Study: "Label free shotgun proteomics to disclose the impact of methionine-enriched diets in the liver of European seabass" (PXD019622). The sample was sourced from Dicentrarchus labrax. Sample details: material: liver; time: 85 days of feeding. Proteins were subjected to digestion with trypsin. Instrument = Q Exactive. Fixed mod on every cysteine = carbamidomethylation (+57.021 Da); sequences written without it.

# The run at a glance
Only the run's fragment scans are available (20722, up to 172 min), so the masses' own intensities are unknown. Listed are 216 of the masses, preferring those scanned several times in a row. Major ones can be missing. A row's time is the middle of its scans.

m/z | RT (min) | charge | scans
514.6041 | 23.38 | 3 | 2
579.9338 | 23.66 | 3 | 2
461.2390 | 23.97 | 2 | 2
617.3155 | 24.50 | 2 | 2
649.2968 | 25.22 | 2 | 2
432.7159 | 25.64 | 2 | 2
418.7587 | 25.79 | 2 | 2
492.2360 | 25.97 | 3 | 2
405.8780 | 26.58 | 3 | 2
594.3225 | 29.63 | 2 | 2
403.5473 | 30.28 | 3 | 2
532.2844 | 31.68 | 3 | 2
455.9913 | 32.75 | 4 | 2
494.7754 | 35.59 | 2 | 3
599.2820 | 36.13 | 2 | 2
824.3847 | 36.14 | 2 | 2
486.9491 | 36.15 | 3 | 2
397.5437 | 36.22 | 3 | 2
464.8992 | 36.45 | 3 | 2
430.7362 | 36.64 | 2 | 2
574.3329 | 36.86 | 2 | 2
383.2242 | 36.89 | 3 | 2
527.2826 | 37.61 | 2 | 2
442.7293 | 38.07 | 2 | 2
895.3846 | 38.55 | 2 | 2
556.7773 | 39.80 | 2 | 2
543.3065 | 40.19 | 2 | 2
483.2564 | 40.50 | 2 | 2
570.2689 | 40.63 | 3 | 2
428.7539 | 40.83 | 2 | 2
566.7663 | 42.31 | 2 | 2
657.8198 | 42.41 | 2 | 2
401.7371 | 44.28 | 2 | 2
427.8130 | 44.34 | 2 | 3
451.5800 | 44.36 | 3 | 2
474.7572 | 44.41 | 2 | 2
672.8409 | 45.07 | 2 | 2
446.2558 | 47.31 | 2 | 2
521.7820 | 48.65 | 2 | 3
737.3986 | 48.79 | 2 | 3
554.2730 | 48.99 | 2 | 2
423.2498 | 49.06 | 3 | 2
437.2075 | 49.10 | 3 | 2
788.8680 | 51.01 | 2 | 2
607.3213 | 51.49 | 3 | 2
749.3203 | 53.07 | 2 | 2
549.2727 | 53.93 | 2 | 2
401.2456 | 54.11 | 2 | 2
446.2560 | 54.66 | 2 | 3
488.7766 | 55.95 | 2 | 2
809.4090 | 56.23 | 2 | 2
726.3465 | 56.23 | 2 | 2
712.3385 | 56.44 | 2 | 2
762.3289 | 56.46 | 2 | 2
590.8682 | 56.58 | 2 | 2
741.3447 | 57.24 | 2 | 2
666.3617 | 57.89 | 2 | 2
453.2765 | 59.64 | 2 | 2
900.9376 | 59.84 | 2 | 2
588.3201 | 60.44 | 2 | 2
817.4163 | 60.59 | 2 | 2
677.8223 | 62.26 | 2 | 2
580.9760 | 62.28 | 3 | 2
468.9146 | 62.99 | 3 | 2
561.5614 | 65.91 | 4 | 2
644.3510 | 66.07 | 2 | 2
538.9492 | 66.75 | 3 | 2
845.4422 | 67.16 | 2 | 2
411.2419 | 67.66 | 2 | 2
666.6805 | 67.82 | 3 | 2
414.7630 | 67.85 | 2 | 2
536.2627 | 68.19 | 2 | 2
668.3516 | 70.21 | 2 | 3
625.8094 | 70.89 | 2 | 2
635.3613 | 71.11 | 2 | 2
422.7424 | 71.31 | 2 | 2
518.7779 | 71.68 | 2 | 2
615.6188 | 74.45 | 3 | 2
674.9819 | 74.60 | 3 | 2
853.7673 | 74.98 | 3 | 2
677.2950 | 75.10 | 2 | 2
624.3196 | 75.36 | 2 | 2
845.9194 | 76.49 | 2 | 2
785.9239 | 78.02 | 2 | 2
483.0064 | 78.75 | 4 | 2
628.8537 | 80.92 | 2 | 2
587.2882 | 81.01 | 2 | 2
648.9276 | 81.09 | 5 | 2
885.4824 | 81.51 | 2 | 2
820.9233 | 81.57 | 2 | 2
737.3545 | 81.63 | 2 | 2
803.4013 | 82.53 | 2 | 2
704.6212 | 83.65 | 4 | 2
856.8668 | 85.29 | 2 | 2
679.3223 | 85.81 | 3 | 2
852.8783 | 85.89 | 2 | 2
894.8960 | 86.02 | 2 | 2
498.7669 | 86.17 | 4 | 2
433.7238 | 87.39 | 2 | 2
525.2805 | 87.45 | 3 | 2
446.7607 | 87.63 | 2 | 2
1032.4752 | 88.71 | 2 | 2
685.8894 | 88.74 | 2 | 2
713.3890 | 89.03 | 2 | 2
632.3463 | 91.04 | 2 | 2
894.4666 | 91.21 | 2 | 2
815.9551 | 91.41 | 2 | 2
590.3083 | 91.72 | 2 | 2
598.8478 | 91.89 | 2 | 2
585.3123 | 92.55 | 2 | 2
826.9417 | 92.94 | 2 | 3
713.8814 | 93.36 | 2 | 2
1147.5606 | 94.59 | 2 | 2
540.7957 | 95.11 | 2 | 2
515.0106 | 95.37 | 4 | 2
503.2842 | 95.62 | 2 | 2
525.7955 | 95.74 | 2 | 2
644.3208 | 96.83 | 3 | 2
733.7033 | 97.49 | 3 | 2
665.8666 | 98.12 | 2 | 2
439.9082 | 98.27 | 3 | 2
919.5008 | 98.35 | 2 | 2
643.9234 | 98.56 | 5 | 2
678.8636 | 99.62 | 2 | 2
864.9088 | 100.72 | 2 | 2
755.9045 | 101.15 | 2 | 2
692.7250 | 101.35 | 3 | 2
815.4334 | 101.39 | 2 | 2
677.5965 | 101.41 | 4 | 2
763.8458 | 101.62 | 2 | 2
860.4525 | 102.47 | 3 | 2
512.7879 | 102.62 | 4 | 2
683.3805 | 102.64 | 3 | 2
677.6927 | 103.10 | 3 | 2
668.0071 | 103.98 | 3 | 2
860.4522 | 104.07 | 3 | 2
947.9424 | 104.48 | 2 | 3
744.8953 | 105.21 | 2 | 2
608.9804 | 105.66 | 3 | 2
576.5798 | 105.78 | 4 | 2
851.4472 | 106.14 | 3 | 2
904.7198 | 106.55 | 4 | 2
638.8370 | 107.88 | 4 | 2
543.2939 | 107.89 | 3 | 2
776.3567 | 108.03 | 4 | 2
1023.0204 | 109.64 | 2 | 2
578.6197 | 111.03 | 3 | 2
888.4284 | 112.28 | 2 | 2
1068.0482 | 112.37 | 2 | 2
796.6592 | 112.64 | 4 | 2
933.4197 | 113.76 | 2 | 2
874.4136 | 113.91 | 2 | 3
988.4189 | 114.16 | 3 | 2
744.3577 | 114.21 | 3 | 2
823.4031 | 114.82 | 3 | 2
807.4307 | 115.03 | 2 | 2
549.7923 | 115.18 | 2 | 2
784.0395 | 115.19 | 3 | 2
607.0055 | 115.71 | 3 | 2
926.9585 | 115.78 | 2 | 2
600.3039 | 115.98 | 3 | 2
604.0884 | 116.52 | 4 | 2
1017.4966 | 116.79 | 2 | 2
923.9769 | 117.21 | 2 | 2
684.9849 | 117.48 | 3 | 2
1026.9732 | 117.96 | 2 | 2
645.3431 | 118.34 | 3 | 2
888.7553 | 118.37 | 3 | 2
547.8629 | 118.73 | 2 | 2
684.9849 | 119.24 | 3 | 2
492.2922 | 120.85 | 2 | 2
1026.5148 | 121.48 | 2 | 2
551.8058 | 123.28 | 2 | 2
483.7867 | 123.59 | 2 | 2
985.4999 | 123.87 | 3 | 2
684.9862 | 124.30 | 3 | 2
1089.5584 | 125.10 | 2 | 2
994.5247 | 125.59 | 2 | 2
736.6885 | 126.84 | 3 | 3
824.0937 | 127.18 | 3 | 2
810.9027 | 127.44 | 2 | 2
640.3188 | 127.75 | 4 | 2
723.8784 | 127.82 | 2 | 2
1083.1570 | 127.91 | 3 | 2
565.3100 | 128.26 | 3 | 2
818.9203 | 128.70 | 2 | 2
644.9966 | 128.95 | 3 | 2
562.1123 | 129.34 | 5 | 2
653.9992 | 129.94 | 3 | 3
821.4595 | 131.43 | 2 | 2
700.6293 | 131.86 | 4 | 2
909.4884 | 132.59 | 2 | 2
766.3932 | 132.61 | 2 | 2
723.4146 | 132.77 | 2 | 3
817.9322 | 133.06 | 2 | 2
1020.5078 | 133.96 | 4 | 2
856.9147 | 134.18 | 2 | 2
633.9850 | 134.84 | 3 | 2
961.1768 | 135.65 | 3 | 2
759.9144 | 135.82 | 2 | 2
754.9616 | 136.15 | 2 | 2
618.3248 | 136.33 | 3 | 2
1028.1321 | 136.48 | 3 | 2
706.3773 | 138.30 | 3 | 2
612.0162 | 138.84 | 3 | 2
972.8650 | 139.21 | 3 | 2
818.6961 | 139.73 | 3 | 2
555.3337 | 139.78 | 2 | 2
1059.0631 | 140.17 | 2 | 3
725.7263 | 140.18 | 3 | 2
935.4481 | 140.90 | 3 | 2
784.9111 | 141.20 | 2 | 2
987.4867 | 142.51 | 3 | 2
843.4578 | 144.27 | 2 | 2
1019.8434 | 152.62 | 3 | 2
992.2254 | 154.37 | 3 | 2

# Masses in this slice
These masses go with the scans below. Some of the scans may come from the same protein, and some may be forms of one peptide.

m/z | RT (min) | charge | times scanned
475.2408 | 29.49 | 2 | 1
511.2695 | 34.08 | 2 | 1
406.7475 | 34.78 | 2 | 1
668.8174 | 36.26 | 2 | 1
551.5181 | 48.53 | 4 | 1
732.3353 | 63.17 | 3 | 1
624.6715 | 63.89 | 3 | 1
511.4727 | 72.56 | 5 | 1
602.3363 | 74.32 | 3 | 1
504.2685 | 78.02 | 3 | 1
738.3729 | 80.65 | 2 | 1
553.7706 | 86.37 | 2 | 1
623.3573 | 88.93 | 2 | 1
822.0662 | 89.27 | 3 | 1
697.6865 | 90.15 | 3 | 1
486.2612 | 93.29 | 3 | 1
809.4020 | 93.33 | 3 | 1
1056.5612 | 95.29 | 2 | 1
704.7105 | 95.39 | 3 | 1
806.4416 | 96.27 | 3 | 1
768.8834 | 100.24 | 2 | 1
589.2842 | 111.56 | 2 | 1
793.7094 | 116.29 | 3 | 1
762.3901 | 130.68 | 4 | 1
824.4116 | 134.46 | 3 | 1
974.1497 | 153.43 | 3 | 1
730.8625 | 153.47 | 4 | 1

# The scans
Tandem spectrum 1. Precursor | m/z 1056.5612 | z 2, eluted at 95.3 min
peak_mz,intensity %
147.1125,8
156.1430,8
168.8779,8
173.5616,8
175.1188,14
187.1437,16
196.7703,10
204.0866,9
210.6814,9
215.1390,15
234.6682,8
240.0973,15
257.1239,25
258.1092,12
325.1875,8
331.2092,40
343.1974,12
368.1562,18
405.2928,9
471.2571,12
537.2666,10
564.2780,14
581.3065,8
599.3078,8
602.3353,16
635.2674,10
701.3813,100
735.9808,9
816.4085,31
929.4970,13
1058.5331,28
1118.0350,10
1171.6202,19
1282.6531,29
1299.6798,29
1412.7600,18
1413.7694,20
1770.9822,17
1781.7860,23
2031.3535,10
Sequences that fit:
1) TLQQQTIQIEIDPEQTVK (firm)
Peaks accounted for: [(701.3813, "y6"), (816.4085, "y7"), (1299.6798, "y11"), (1282.6531, "y11-NH3"), (1058.5331, "y9"), (257.1239, "int(QQ)"), (1413.7694, "y12 isotope"), (1171.6202, "y10"), (1412.7600, "y12"), (187.1437, "a2"), (240.0973, "int(EQ-H2O)"), (215.1390, "b2"), (929.4970, "y8"), (343.1974, "b3"), (471.2571, "b4"), (258.1092, "int(EQ)"), (147.1125, "y1"), (581.3065, "b5-H2O"), (325.1875, "b3-H2O")]

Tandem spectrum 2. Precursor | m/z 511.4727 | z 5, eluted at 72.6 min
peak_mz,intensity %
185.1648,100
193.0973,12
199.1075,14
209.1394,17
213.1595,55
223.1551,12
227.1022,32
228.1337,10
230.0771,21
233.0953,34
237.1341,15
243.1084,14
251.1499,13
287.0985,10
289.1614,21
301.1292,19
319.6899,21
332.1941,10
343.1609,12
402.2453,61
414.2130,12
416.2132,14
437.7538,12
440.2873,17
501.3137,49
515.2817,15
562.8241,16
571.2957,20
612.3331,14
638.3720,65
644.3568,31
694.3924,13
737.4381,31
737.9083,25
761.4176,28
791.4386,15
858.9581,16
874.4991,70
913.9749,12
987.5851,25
Sequences that fit:
1) IVINDGPEGGQSVYHIHVHVLGGR (firm)
Peaks accounted for: [(185.1648, "a2"), (874.4991, "y8"), (638.3720, "y6"), (402.2453, "y4"), (213.1595, "b2"), (501.3137, "y5"), (227.1022, "int(PE)"), (737.4381, "y7"), (644.3568, "y11++"), (987.5851, "y9"), (230.0771, "int(ND)"), (289.1614, "y3"), (319.6899, "y6++"), (301.1292, "int(YH)"), (209.1394, "int(HV-CO)"), (440.2873, "b4"), (562.8241, "y10++"), (237.1341, "int(HV)"), (612.3331, "b6"), (243.1084, "int(GGQ)"), (199.1075, "int(PE-CO)"), (251.1499, "int(HI)"), (437.7538, "y8++"), (343.1609, "int(IND)"), (414.2130, "int(YHI)"), (223.1551, "int(HI-CO)"), (913.9749, "y17-H2O++"), (287.0985, "int(NDG)"), (228.1337, "int(IN)")]

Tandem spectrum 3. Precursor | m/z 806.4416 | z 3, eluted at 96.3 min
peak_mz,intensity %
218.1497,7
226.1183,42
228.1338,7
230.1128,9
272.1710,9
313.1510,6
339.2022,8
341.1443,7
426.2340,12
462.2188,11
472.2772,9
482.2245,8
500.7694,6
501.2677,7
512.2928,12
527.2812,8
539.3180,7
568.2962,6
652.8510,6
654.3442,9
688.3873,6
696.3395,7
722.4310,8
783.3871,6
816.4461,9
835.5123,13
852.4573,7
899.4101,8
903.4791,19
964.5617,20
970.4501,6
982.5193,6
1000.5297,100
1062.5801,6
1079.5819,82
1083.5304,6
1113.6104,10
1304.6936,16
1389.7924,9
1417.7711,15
Sequences that fit:
1) VQQRPLLEDPQLPSGALIDEAK (firm)
Peaks accounted for: [(1000.5297, "y10"), (1079.5819, "b9"), (226.1183, "int(PQ)"), (964.5617, "b8"), (903.4791, "y9"), (1304.6936, "b11"), (1417.7711, "b12"), (835.5123, "b7"), (426.2340, "int(QLPS)"), (512.2928, "b4"), (462.2188, "y4"), (1113.6104, "y11"), (816.4461, "y8"), (1389.7924, "a12"), (339.2022, "int(PQL)"), (722.4310, "b6"), (228.1338, "b2"), (218.1497, "y2"), (539.3180, "int(PSGALI)"), (341.1443, "int(DPQ)"), (501.2677, "y10++ isotope"), (688.3873, "y6"), (568.2962, "int(PLLED)"), (652.8510, "b11++"), (500.7694, "y10++"), (313.1510, "int(PSGA)"), (982.5193, "y10-H2O"), (783.3871, "y15-NH3++")]

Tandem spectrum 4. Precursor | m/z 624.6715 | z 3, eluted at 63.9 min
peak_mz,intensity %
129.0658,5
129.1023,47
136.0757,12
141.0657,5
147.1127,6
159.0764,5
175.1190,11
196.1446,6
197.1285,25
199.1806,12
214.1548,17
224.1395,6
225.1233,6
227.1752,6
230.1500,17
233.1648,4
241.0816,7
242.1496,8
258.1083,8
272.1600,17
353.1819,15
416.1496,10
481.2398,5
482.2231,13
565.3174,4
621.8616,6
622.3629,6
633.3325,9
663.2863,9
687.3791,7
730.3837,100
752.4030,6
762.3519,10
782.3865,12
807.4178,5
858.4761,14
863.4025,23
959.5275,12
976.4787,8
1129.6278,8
Sequences that fit:
1) QLQEMLGLTKPSATQAR (firm)
Peaks accounted for: [(730.3837, "y7"), (272.1600, "int(GLT)"), (214.1548, "a2"), (230.1500, "int(TK)"), (353.1819, "b3-NH3"), (858.4761, "y8"), (482.2231, "b4-NH3"), (959.5275, "y9"), (782.3865, "b7-H2O"), (175.1190, "y1"), (633.3325, "y6"), (242.1496, "b2"), (1129.6278, "y11"), (258.1083, "int(QE)"), (687.3791, "y13++"), (622.3629, "y12++ isotope"), (224.1395, "b2-H2O"), (621.8616, "y12++"), (225.1233, "b2-NH3"), (807.4178, "y15-NH3++"), (159.0764, "int(SA)"), (481.2398, "b4-H2O"), (141.0657, "int(SA-H2O)"), (565.3174, "y11++")]

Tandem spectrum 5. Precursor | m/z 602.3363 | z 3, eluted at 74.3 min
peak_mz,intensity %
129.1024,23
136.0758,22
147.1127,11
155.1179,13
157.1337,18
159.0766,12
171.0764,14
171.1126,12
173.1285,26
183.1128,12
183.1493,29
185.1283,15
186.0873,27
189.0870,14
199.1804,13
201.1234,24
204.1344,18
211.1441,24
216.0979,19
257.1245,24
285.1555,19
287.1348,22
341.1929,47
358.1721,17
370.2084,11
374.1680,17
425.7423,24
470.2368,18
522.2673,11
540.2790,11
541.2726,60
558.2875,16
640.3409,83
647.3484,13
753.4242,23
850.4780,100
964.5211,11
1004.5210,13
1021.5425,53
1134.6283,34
Sequences that fit: none found

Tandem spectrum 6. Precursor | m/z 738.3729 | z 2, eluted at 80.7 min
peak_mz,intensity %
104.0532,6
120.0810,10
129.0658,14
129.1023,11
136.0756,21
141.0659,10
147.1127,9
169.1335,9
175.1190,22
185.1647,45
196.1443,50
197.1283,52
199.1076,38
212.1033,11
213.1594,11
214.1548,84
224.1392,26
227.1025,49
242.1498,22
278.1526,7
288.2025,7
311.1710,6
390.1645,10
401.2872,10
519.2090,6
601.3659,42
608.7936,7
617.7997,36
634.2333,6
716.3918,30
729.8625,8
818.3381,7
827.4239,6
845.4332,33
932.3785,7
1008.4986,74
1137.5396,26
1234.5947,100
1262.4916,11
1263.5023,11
Sequences that fit:
1) QLPEYEDAEIIR (firm)
Peaks accounted for: [(1234.5947, "y10"), (214.1548, "a2"), (1008.4986, "y8"), (227.1025, "int(PE)"), (601.3659, "y5"), (199.1076, "int(PE-CO)"), (617.7997, "y10++"), (845.4332, "y7"), (716.3918, "y6"), (224.1392, "b2-H2O"), (1137.5396, "y9"), (242.1498, "b2"), (175.1190, "y1"), (136.0756, "imm(Y)"), (390.1645, "int(PEY)"), (401.2872, "y3"), (729.8625, "prec-NH3++"), (608.7936, "y10-H2O++"), (288.2025, "y2"), (519.2090, "int(PEYE)"), (634.2333, "int(PEYED)"), (827.4239, "y7-H2O")]

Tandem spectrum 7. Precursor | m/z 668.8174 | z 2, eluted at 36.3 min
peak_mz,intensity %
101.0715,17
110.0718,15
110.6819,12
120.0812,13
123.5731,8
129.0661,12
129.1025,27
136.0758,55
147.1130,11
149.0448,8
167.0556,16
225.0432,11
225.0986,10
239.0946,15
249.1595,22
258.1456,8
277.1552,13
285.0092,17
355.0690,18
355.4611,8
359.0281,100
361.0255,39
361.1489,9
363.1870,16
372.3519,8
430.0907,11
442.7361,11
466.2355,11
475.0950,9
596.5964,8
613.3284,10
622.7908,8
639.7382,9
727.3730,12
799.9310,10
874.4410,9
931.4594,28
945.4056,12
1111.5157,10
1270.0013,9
Sequences that fit:
1) GAGGYGFNLHSEK (firm)
Peaks accounted for: [(136.0758, "imm(Y)"), (931.4594, "y8"), (129.1025, "y1-H2O"), (101.0715, "a2"), (363.1870, "y3"), (110.0718, "imm(H)"), (120.0812, "imm(F)"), (129.0661, "b2"), (727.3730, "y6"), (147.1130, "y1"), (466.2355, "y8++"), (613.3284, "y5"), (225.0986, "b4-H2O"), (874.4410, "y7"), (258.1456, "y2-H2O")]

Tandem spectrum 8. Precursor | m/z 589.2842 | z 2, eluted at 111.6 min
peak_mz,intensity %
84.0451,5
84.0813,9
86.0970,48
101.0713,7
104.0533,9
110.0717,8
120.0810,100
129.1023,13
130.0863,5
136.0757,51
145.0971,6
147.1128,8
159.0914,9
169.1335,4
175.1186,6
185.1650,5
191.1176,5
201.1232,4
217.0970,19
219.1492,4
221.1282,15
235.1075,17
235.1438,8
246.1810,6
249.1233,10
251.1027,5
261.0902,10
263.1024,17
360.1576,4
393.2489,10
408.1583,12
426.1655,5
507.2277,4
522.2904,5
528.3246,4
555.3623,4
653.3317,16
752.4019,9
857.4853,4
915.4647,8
Sequences that fit:
1) FDYVMEFVK (firm)
Peaks accounted for: [(120.0810, "imm(F)"), (136.0757, "imm(Y)"), (235.1075, "a2"), (263.1024, "b2"), (653.3317, "y5"), (129.1023, "y1-H2O"), (408.1583, "b3-H2O"), (261.0902, "int(ME)"), (393.2489, "y3"), (104.0533, "imm(M)"), (84.0813, "imm(K-NH3)"), (752.4019, "y6"), (147.1128, "y1"), (915.4647, "y7"), (246.1810, "y2"), (130.0863, "y1-NH3"), (84.0451, "imm(E-H2O)"), (522.2904, "y4"), (426.1655, "b3"), (507.2277, "b4-H2O"), (360.1576, "int(VME)")]

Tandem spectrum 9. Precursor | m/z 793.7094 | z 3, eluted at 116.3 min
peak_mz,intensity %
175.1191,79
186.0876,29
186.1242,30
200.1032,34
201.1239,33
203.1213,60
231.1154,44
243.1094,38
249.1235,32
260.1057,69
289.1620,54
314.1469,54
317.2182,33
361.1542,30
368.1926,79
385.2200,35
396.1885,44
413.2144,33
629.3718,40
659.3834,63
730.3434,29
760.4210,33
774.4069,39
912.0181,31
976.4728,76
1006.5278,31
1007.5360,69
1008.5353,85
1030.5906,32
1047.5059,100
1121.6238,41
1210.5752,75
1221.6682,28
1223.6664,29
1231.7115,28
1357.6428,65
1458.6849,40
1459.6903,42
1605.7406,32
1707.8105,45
Sequences that fit: unidentified

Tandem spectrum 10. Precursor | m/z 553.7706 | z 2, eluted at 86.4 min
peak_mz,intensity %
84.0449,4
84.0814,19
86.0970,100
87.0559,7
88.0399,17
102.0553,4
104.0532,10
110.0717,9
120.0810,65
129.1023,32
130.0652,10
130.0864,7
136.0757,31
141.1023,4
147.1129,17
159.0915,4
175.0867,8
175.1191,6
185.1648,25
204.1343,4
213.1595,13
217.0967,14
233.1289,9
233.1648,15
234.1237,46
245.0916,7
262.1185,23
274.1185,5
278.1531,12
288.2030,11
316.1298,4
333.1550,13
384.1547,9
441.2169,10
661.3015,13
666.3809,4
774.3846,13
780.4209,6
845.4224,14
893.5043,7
Sequences that fit:
1) NFAIGYYMK (firm)
Peaks accounted for: [(86.0970, "imm(L/I)"), (120.0810, "imm(F)"), (234.1237, "a2"), (129.1023, "y1-H2O"), (136.0757, "imm(Y)"), (262.1185, "b2"), (84.0814, "imm(K-NH3)"), (147.1129, "y1"), (845.4224, "y7"), (774.3846, "y6"), (661.3015, "y5"), (333.1550, "b3"), (278.1531, "y2"), (104.0532, "imm(M)"), (441.2169, "y3"), (384.1547, "int(GYY)"), (130.0864, "y1-NH3"), (245.0916, "b2-NH3"), (87.0559, "a1"), (316.1298, "b3-NH3")]

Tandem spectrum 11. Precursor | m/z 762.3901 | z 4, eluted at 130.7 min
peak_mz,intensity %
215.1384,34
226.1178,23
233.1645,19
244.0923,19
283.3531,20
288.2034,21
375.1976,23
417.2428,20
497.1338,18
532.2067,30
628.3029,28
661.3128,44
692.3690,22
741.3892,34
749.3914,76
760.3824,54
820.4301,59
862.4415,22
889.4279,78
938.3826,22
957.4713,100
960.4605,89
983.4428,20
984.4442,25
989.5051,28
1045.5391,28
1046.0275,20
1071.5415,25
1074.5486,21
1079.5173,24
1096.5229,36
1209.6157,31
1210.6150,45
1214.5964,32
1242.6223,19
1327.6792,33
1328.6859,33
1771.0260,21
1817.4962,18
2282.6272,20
Sequences that fit:
1) GVRDEALSELSGIKDCIFVHAGGFIGGNK (good)
Peaks accounted for: [(749.3914, "y8"), (820.4301, "y9"), (741.3892, "b7"), (1328.6859, "b13 isotope"), (1327.6792, "b13"), (1214.5964, "b12"), (628.3029, "b6"), (1045.5391, "b19++"), (375.1976, "y4"), (692.3690, "y7")]

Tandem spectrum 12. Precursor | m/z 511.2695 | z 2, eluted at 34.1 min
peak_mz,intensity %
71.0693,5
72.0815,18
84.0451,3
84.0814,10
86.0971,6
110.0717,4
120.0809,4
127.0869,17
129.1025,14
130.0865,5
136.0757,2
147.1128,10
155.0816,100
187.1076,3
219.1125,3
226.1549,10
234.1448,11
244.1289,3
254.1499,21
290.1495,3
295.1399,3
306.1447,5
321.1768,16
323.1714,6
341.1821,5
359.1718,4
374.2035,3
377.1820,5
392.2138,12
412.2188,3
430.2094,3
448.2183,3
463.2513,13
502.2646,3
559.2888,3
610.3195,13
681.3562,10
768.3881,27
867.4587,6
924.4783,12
Sequences that fit:
1) PGVSAFAASSK (firm)
Peaks accounted for: [(155.0816, "b2"), (768.3881, "y8"), (254.1499, "b3"), (72.0815, "imm(V)"), (127.0869, "a2"), (321.1768, "y3"), (129.1025, "y1-H2O"), (610.3195, "y6"), (463.2513, "y5"), (924.4783, "y10"), (392.2138, "y4"), (234.1448, "y2"), (226.1549, "a3"), (147.1128, "y1"), (681.3562, "y7"), (84.0814, "imm(K-NH3)"), (323.1714, "b4-H2O"), (867.4587, "y9"), (377.1820, "int(SAFA)"), (341.1821, "b4"), (130.0865, "y1-NH3"), (306.1447, "int(SAF)"), (120.0809, "imm(F)"), (290.1495, "int(AFA)"), (412.2188, "b5"), (502.2646, "prec-H2O++"), (219.1125, "int(AF)"), (187.1076, "int(VS)"), (244.1289, "int(GVS)"), (559.2888, "b6"), (374.2035, "y4-H2O")]

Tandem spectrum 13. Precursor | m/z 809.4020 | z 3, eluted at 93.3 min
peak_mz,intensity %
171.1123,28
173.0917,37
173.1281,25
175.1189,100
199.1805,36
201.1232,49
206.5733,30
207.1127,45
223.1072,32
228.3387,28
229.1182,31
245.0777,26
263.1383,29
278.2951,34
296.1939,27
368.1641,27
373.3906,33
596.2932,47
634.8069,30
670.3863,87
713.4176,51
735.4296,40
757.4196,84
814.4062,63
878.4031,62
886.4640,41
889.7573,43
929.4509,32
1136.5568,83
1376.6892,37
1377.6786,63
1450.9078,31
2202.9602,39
Sequences that fit:
1) DSPLEHHLYVVSYESPGEIVR (good)
Peaks accounted for: [(175.1189, "y1"), (670.3863, "y6"), (757.4196, "y7"), (1136.5568, "y10"), (1377.6786, "b12"), (596.2932, "b10++"), (886.4640, "y8"), (929.4509, "b8")]

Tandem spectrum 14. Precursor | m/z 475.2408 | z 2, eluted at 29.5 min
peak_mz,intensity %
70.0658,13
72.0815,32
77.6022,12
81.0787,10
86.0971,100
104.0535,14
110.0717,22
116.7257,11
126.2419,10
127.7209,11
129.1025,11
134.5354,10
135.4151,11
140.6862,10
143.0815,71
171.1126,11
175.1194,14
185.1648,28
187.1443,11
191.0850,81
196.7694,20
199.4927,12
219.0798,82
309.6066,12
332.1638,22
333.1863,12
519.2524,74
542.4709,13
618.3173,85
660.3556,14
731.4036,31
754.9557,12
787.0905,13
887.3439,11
Sequences that fit:
1) SMIVGESAR (firm)
Peaks accounted for: [(86.0971, "imm(L/I)"), (618.3173, "y6"), (219.0798, "b2"), (191.0850, "a2"), (519.2524, "y5"), (72.0815, "imm(V)"), (731.4036, "y7"), (332.1638, "b3"), (175.1194, "y1"), (104.0535, "imm(M)"), (333.1863, "y3")]

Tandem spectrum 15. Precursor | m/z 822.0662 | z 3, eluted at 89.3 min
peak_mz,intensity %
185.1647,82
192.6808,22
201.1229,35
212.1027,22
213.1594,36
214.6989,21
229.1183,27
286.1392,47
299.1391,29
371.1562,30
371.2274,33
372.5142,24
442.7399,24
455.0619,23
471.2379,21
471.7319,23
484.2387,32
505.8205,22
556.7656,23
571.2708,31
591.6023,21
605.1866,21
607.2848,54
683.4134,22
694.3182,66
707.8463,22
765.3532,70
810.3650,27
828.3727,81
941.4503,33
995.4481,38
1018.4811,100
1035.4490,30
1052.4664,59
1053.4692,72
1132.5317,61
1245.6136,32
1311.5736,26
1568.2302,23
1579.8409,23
Sequences that fit:
1) VIPASDLSEQISTAGTEASGTGNMK (good)
Peaks accounted for: [(185.1647, "a2"), (1053.4692, "y11 isotope"), (765.3532, "y8"), (694.3182, "y7"), (1052.4664, "y11"), (607.2848, "y6"), (995.4481, "y10"), (213.1594, "b2"), (941.4503, "y19++"), (484.2387, "int(PASDL)"), (571.2708, "int(PASDLS)"), (371.1562, "int(PASD)"), (1035.4490, "y11-NH3"), (1311.5736, "y14")]

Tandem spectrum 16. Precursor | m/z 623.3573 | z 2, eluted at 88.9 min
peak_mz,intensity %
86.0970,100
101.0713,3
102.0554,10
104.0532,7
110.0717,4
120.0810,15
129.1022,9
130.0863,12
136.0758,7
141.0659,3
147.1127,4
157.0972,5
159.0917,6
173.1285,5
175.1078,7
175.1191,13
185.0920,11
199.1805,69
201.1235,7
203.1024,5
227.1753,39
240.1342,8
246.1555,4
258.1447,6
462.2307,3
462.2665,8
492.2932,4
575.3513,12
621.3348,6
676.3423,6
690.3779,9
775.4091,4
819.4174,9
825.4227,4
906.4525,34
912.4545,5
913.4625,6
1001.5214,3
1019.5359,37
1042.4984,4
Sequences that fit:
1) LILSEDLTSVR (good)
Peaks accounted for: [(86.0970, "imm(L/I)"), (199.1805, "a2"), (227.1753, "b2"), (1019.5359, "y9"), (906.4525, "y8"), (175.1191, "y1"), (575.3513, "y5"), (102.0554, "imm(E)"), (690.3779, "y6"), (819.4174, "y7"), (462.2665, "y4"), (201.1235, "int(LS)"), (173.1285, "int(LS-CO)"), (1001.5214, "y9-H2O")]

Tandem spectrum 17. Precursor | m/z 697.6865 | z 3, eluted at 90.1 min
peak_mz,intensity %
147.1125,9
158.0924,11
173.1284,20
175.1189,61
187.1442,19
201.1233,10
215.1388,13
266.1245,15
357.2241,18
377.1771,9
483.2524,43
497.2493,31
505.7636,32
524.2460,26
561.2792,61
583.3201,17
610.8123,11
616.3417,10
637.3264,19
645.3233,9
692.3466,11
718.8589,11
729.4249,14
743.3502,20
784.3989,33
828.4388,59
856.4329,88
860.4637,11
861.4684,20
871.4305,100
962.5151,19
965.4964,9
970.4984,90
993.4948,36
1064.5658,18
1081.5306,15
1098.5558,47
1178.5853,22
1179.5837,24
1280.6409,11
Sequences that fit:
1) SLRPECLHQVSFLFSDR (firm)
Peaks accounted for: [(871.4305, "y7"), (970.4984, "y8"), (856.4329, "b7"), (561.2792, "b9++"), (175.1189, "y1"), (828.4388, "a7"), (1098.5558, "y9"), (993.4948, "b8"), (784.3989, "y6"), (497.2493, "b8++"), (524.2460, "y4"), (743.3502, "b6"), (173.1284, "a2"), (637.3264, "y5"), (357.2241, "b3"), (583.3201, "b5"), (266.1245, "int(HQ)"), (1081.5306, "y9-NH3"), (158.0924, "y1-NH3"), (718.8589, "b12-H2O++"), (610.8123, "b10++"), (201.1233, "b2"), (645.3233, "b11-H2O++"), (965.4964, "a8"), (377.1771, "y3")]

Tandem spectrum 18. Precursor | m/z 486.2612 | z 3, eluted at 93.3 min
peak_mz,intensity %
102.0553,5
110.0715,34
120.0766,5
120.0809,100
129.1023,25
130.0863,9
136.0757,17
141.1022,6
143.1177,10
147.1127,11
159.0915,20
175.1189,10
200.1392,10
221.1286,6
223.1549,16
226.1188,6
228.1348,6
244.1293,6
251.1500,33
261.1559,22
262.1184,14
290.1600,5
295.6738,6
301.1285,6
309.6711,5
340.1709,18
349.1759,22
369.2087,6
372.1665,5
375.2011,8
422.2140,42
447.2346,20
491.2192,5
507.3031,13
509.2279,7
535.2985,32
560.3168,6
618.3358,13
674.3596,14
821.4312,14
Sequences that fit:
1) HLGNLTFNIWNK (firm)
Peaks accounted for: [(120.0809, "imm(F)"), (422.2140, "b4"), (110.0715, "imm(H)"), (251.1500, "b2"), (535.2985, "b5"), (129.1023, "y1-H2O"), (261.1559, "y2"), (447.2346, "y3"), (159.0915, "imm(W)"), (223.1549, "a2"), (262.1184, "int(FN)"), (674.3596, "y5"), (821.4312, "y6"), (618.3358, "b6-H2O"), (507.3031, "a5"), (147.1127, "y1"), (200.1392, "int(NL-CO)"), (130.0863, "y1-NH3"), (375.2011, "int(FNI)"), (560.3168, "y4"), (301.1285, "int(WN)"), (228.1348, "int(NL)"), (244.1293, "y2-NH3"), (290.1600, "b3-H2O"), (309.6711, "b6-H2O++")]

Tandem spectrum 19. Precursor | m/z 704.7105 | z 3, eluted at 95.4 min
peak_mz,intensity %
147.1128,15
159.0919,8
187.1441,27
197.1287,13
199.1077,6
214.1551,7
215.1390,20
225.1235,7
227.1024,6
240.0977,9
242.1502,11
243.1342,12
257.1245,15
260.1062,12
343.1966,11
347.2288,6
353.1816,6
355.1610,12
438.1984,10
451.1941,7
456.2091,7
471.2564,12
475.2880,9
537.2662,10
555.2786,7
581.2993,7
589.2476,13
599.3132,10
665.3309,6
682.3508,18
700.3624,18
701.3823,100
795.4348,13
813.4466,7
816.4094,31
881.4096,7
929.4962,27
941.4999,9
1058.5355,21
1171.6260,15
Same neutral mass as scan 1, at another charge and at about the same time. The peaks in common include scan 1's b3, b4, y1, y6, y7, y8, y9 and y10.
Sequences that fit:
1) TLQQQTIQIEIDPEQTVK (firm)
Peaks accounted for: [(701.3823, "y6"), (816.4094, "y7"), (187.1441, "a2"), (929.4962, "y8"), (1058.5355, "y9"), (215.1390, "b2"), (700.3624, "b6"), (682.3508, "b6-H2O"), (147.1128, "y1"), (1171.6260, "y10"), (257.1245, "int(QQ)"), (197.1287, "b2-H2O"), (795.4348, "b7-H2O"), (471.2564, "b4"), (243.1342, "int(IE)"), (355.1610, "int(PEQ)"), (242.1502, "int(LQ)"), (343.1966, "b3"), (599.3132, "b5"), (475.2880, "y4"), (941.4999, "b8"), (225.1235, "int(IE-H2O)"), (456.2091, "int(PEQT)"), (813.4466, "b7"), (581.2993, "b5-H2O"), (214.1551, "int(LQ-CO)"), (555.2786, "int(PEQTV)"), (347.2288, "y3"), (199.1077, "int(PE-CO)"), (227.1024, "int(PE)")]

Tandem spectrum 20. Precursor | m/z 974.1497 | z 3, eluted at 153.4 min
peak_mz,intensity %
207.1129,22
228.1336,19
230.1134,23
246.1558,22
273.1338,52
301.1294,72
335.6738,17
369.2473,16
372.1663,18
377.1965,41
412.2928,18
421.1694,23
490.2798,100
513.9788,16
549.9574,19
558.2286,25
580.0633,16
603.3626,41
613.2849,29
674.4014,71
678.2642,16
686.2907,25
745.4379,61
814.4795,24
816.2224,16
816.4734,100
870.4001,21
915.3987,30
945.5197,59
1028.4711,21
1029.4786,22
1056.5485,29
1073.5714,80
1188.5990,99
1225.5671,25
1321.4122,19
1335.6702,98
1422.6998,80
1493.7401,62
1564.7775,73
Sequences that fit:
1) NWADAQTQIQSIAASFDQEAAAILMAR (firm)
Peaks accounted for: [(490.2798, "y4"), (816.4734, "y8"), (1188.5990, "y11"), (1335.6702, "y12"), (1073.5714, "y10"), (1422.6998, "y13"), (1564.7775, "y15"), (301.1294, "b2"), (674.4014, "y6"), (1493.7401, "y14"), (745.4379, "y7"), (945.5197, "y9"), (273.1338, "a2"), (603.3626, "y5"), (377.1965, "y3"), (915.3987, "b8"), (1056.5485, "y10-NH3"), (1225.5671, "b11-H2O"), (686.2907, "b6"), (558.2286, "b5"), (421.1694, "int(ASFD)"), (230.1134, "int(QT)"), (1029.4786, "b9 isotope"), (246.1558, "y2"), (1028.4711, "b9"), (372.1663, "b3"), (369.2473, "int(AAIL)")]

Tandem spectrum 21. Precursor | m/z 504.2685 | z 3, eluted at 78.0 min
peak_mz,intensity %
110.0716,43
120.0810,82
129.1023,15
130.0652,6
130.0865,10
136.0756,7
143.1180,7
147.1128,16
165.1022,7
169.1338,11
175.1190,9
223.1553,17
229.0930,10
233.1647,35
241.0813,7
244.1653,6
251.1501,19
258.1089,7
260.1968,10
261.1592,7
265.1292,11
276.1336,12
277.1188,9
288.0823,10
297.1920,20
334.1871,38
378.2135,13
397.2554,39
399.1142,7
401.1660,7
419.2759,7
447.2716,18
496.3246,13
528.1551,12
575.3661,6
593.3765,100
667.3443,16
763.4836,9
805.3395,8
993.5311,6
Sequences that fit:
1) LFQEDN[+0.9840]GLPVHIK (good)
Peaks accounted for: [(593.3765, "y5"), (120.0810, "imm(F)"), (110.0716, "imm(H)"), (397.2554, "y3"), (334.1871, "int(PVH)"), (233.1647, "a2"), (297.1920, "y5++"), (251.1501, "int(HI)"), (447.2716, "int(LPVH)"), (223.1553, "int(HI-CO)"), (147.1128, "y1"), (129.1023, "y1-H2O"), (496.3246, "y4"), (276.1336, "int(FQ)"), (130.0865, "y1-NH3"), (260.1968, "y2"), (288.0823, "int(DN[+0.9840]G)"), (763.4836, "y7"), (805.3395, "b7"), (258.1089, "int(QE)"), (261.1592, "b2"), (401.1660, "int(DN[+0.9840]GL)"), (993.5311, "y9")]

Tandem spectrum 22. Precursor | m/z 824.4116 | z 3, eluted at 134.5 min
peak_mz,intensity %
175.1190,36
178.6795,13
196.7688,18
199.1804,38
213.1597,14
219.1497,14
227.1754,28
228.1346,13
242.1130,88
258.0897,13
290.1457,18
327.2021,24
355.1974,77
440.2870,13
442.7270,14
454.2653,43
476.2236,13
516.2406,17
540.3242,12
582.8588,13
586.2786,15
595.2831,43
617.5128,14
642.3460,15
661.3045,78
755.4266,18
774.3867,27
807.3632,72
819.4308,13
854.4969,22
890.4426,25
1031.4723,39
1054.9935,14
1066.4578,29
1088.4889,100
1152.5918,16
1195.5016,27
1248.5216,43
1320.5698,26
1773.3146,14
Sequences that fit:
1) ILSDVGGIVLANACGPCIGQWDR (firm)
Peaks accounted for: [(1088.4889, "y9"), (661.3045, "y5"), (1248.5216, "y10"), (1031.4723, "y8"), (199.1804, "a2"), (175.1190, "y1"), (227.1754, "b2"), (774.3867, "y6"), (327.2021, "int(VGGI)"), (854.4969, "b9"), (755.4266, "b8"), (290.1457, "y2"), (516.2406, "y8++"), (642.3460, "b7"), (586.2786, "y4-H2O"), (213.1597, "int(IV)"), (228.1346, "int(GGI)"), (258.0897, "int(PC)"), (476.2236, "y3")]

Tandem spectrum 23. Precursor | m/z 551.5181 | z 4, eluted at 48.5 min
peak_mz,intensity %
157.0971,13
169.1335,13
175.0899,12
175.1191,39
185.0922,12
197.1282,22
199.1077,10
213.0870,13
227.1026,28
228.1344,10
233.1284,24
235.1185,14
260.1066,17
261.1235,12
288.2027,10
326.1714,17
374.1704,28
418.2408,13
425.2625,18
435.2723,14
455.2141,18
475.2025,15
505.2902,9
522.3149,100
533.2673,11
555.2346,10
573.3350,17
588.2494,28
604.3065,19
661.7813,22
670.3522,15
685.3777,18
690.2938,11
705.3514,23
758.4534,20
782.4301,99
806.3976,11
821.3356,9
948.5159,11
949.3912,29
Sequences that fit:
1) MQAHSHEQPEFVPYPHLR (firm)
Peaks accounted for: [(522.3149, "y4"), (782.4301, "y6"), (175.1191, "y1"), (949.3912, "b8"), (374.1704, "int(PEF)"), (227.1026, "int(PE)"), (588.2494, "b10++"), (233.1284, "int(PY-CO)"), (661.7813, "b11++"), (197.1282, "int(VP)"), (425.2625, "y3"), (685.3777, "y5"), (260.1066, "b2"), (475.2025, "b8++"), (235.1185, "int(PH)"), (169.1335, "int(VP-CO)"), (261.1235, "int(PY)"), (288.2027, "y2"), (555.2346, "b5"), (199.1077, "int(PE-CO)"), (821.3356, "b7"), (505.2902, "y4-NH3")]

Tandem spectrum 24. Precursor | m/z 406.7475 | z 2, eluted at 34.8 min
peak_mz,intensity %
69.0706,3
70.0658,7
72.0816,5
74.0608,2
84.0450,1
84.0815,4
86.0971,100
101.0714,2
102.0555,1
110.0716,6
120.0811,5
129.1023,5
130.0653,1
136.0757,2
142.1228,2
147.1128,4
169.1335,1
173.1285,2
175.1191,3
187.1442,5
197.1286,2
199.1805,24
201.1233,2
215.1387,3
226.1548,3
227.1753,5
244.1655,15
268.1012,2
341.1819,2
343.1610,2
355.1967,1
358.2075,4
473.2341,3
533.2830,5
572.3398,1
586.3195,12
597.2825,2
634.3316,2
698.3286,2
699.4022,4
Sequences that fit:
1) ILDLNPK (good)
Peaks accounted for: [(86.0971, "imm(L/I)"), (199.1805, "a2"), (244.1655, "y2"), (586.3195, "y5"), (70.0658, "imm(P)"), (227.1753, "b2"), (129.1023, "y1-H2O"), (699.4022, "y6"), (358.2075, "y3"), (84.0815, "imm(K-NH3)"), (147.1128, "y1"), (226.1548, "y2-H2O"), (341.1819, "y3-NH3"), (343.1610, "int(DLN)")]

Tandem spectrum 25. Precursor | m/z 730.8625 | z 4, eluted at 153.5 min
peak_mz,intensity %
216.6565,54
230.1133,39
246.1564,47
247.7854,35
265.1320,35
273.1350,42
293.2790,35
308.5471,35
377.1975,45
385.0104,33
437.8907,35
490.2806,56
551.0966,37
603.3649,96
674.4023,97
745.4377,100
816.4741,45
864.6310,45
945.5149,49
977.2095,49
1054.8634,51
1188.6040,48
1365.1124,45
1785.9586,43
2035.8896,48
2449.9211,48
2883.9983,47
The same neutral mass as scan 20, at another charge and at about the same time. Shared peaks include scan 20's y3, y4, y5, y6, y7, y8, y9 and y11.
Sequences that fit:
1) NWADAQTQIQSIAASFDQEAAAILMAR (good)
Peaks accounted for: [(745.4377, "y7"), (674.4023, "y6"), (603.3649, "y5"), (490.2806, "y4"), (945.5149, "y9"), (1188.6040, "y11"), (246.1564, "y2"), (816.4741, "y8"), (377.1975, "y3"), (273.1350, "a2"), (230.1133, "int(QT)")]

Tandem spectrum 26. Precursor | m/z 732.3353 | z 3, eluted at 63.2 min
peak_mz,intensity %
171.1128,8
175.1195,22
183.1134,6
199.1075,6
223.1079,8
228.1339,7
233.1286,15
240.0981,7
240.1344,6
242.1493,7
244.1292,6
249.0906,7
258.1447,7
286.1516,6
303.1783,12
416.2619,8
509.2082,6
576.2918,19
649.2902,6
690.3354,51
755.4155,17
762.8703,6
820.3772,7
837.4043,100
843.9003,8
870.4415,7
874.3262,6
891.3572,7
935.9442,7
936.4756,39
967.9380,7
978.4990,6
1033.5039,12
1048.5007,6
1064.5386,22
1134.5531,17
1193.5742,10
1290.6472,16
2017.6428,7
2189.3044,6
Sequences that fit: not identified

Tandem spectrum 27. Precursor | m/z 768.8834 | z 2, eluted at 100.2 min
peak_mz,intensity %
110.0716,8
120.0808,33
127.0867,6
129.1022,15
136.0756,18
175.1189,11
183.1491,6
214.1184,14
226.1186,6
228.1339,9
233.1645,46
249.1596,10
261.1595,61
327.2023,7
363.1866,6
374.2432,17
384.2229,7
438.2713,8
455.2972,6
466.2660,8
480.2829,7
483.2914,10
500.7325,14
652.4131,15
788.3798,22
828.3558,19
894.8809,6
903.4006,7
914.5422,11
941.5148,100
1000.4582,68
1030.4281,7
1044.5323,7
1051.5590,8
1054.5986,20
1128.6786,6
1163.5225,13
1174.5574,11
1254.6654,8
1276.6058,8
Sequences that fit:
1) FILYPDQNGQWR (firm)
Peaks accounted for: [(1000.4582, "y8"), (261.1595, "b2"), (233.1645, "a2"), (120.0808, "imm(F)"), (788.3798, "y6"), (136.0756, "imm(Y)"), (374.2432, "b3"), (500.7325, "y8++"), (1163.5225, "y9"), (175.1189, "y1"), (1276.6058, "y10"), (903.4006, "y7")]
Probable second peptide in the scan: FVIHEFEGTGGVAMGMYNTDK, 3+, precursor 768.36. Ions: y3 363.1866, y7 828.3558, y9 1030.4281, b11 1174.5574

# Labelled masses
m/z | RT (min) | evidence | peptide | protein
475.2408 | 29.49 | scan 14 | SMIVGESAR | acox1
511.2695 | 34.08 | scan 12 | PGVSAFAASSK | cat
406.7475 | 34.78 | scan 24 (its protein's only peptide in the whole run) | ILDLNPK | tgm8 (rests on one peptide)
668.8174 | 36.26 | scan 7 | GAGGYGFNLHSEK | nherf1a
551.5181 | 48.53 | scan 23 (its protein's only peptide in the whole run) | MQAHSHEQPEFVPYPHLR | Cytochrome c oxidase subunit (A0A8C4ET25) (rests on one peptide)
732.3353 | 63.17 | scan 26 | no label | -
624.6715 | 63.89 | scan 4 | QLQEMLGLTKPSATQAR | sec23a
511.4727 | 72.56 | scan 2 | IVINDGPEGGQSVYHIHVHVLGGR | hint1
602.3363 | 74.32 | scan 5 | no label | -
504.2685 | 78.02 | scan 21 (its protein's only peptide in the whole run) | LFQEDN[+0.9840]GLPVHIK | Cytochrome c oxidase subunit 7A1, mitochondrial (A0A8C4F783) (rests on one peptide)
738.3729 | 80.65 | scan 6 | QLPEYEDAEIIR | myg1
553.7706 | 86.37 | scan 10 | NFAIGYYMK | gls2b
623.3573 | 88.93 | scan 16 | LILSEDLTSVR | Nuclear factor 7, brain (A0A8C4NR55)
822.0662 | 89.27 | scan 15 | VIPASDLSEQISTAGTEASGTGNMK | sf1
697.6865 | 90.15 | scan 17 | SLRPECLHQVSFLFSDR | cat
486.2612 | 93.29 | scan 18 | HLGNLTFNIWNK | Nuclear factor 7, brain (A0A8C4NR55)
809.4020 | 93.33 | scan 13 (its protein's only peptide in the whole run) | DSPLEHHLYVVSYESPGEIVR | dipeptidyl-peptidase IV (A0A8C4NW34) (rests on one peptide)
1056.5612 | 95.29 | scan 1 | TLQQQTIQIEIDPEQTVK | rad23aa
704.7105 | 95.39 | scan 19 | TLQQQTIQIEIDPEQTVK | rad23aa
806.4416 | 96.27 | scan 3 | VQQRPLLEDPQLPSGALIDEAK | Nuclear factor 7, brain (A0A8C4NR55)
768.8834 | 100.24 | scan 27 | FILYPDQNGQWR | myg1
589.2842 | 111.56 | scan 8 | FDYVMEFVK | gls2b
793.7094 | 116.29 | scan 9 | no label | -
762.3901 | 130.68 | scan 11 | GVRDEALSELSGIKDCIFVHAGGFIGGNK | myg1
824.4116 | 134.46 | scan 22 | ILSDVGGIVLANACGPCIGQWDR | Aconitate hydratase, mitochondrial (A0A8C4EIJ2)
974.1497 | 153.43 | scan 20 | NWADAQTQIQSIAASFDQEAAAILMAR | sec23a
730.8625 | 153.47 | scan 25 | NWADAQTQIQSIAASFDQEAAAILMAR | sec23a

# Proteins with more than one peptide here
- Scans 3, 16 and 18: 3 peptides of Nuclear factor 7, brain (LOC127356631, A0A8C4NR55). These scans cover residues 294-327 and 348-358 of its 507 residues.
- Scans 4, 20 and 25: 2 peptides of Protein transport protein SEC23 (sec23a, A0A8P4FZ68). These scans cover residues 199-215 and 501-527 of its 770 residues.
- Scans 6, 11 and 27: 3 peptides of Uncharacterized protein (myg1, A0A8C4F4U6). These scans cover residues 89-100, 312-323 and 346-374 of its 399 residues.
- Scans 8 and 10: 2 peptides of glutaminase (gls2b, A0A8C4H7N9). These scans cover residues 286-294 and 319-327 of its 600 residues.
- Scans 12 and 17: 2 peptides of Catalase (cat, A0A8C4IF59). These scans cover residues 187-203 and 516-526 of its 527 residues.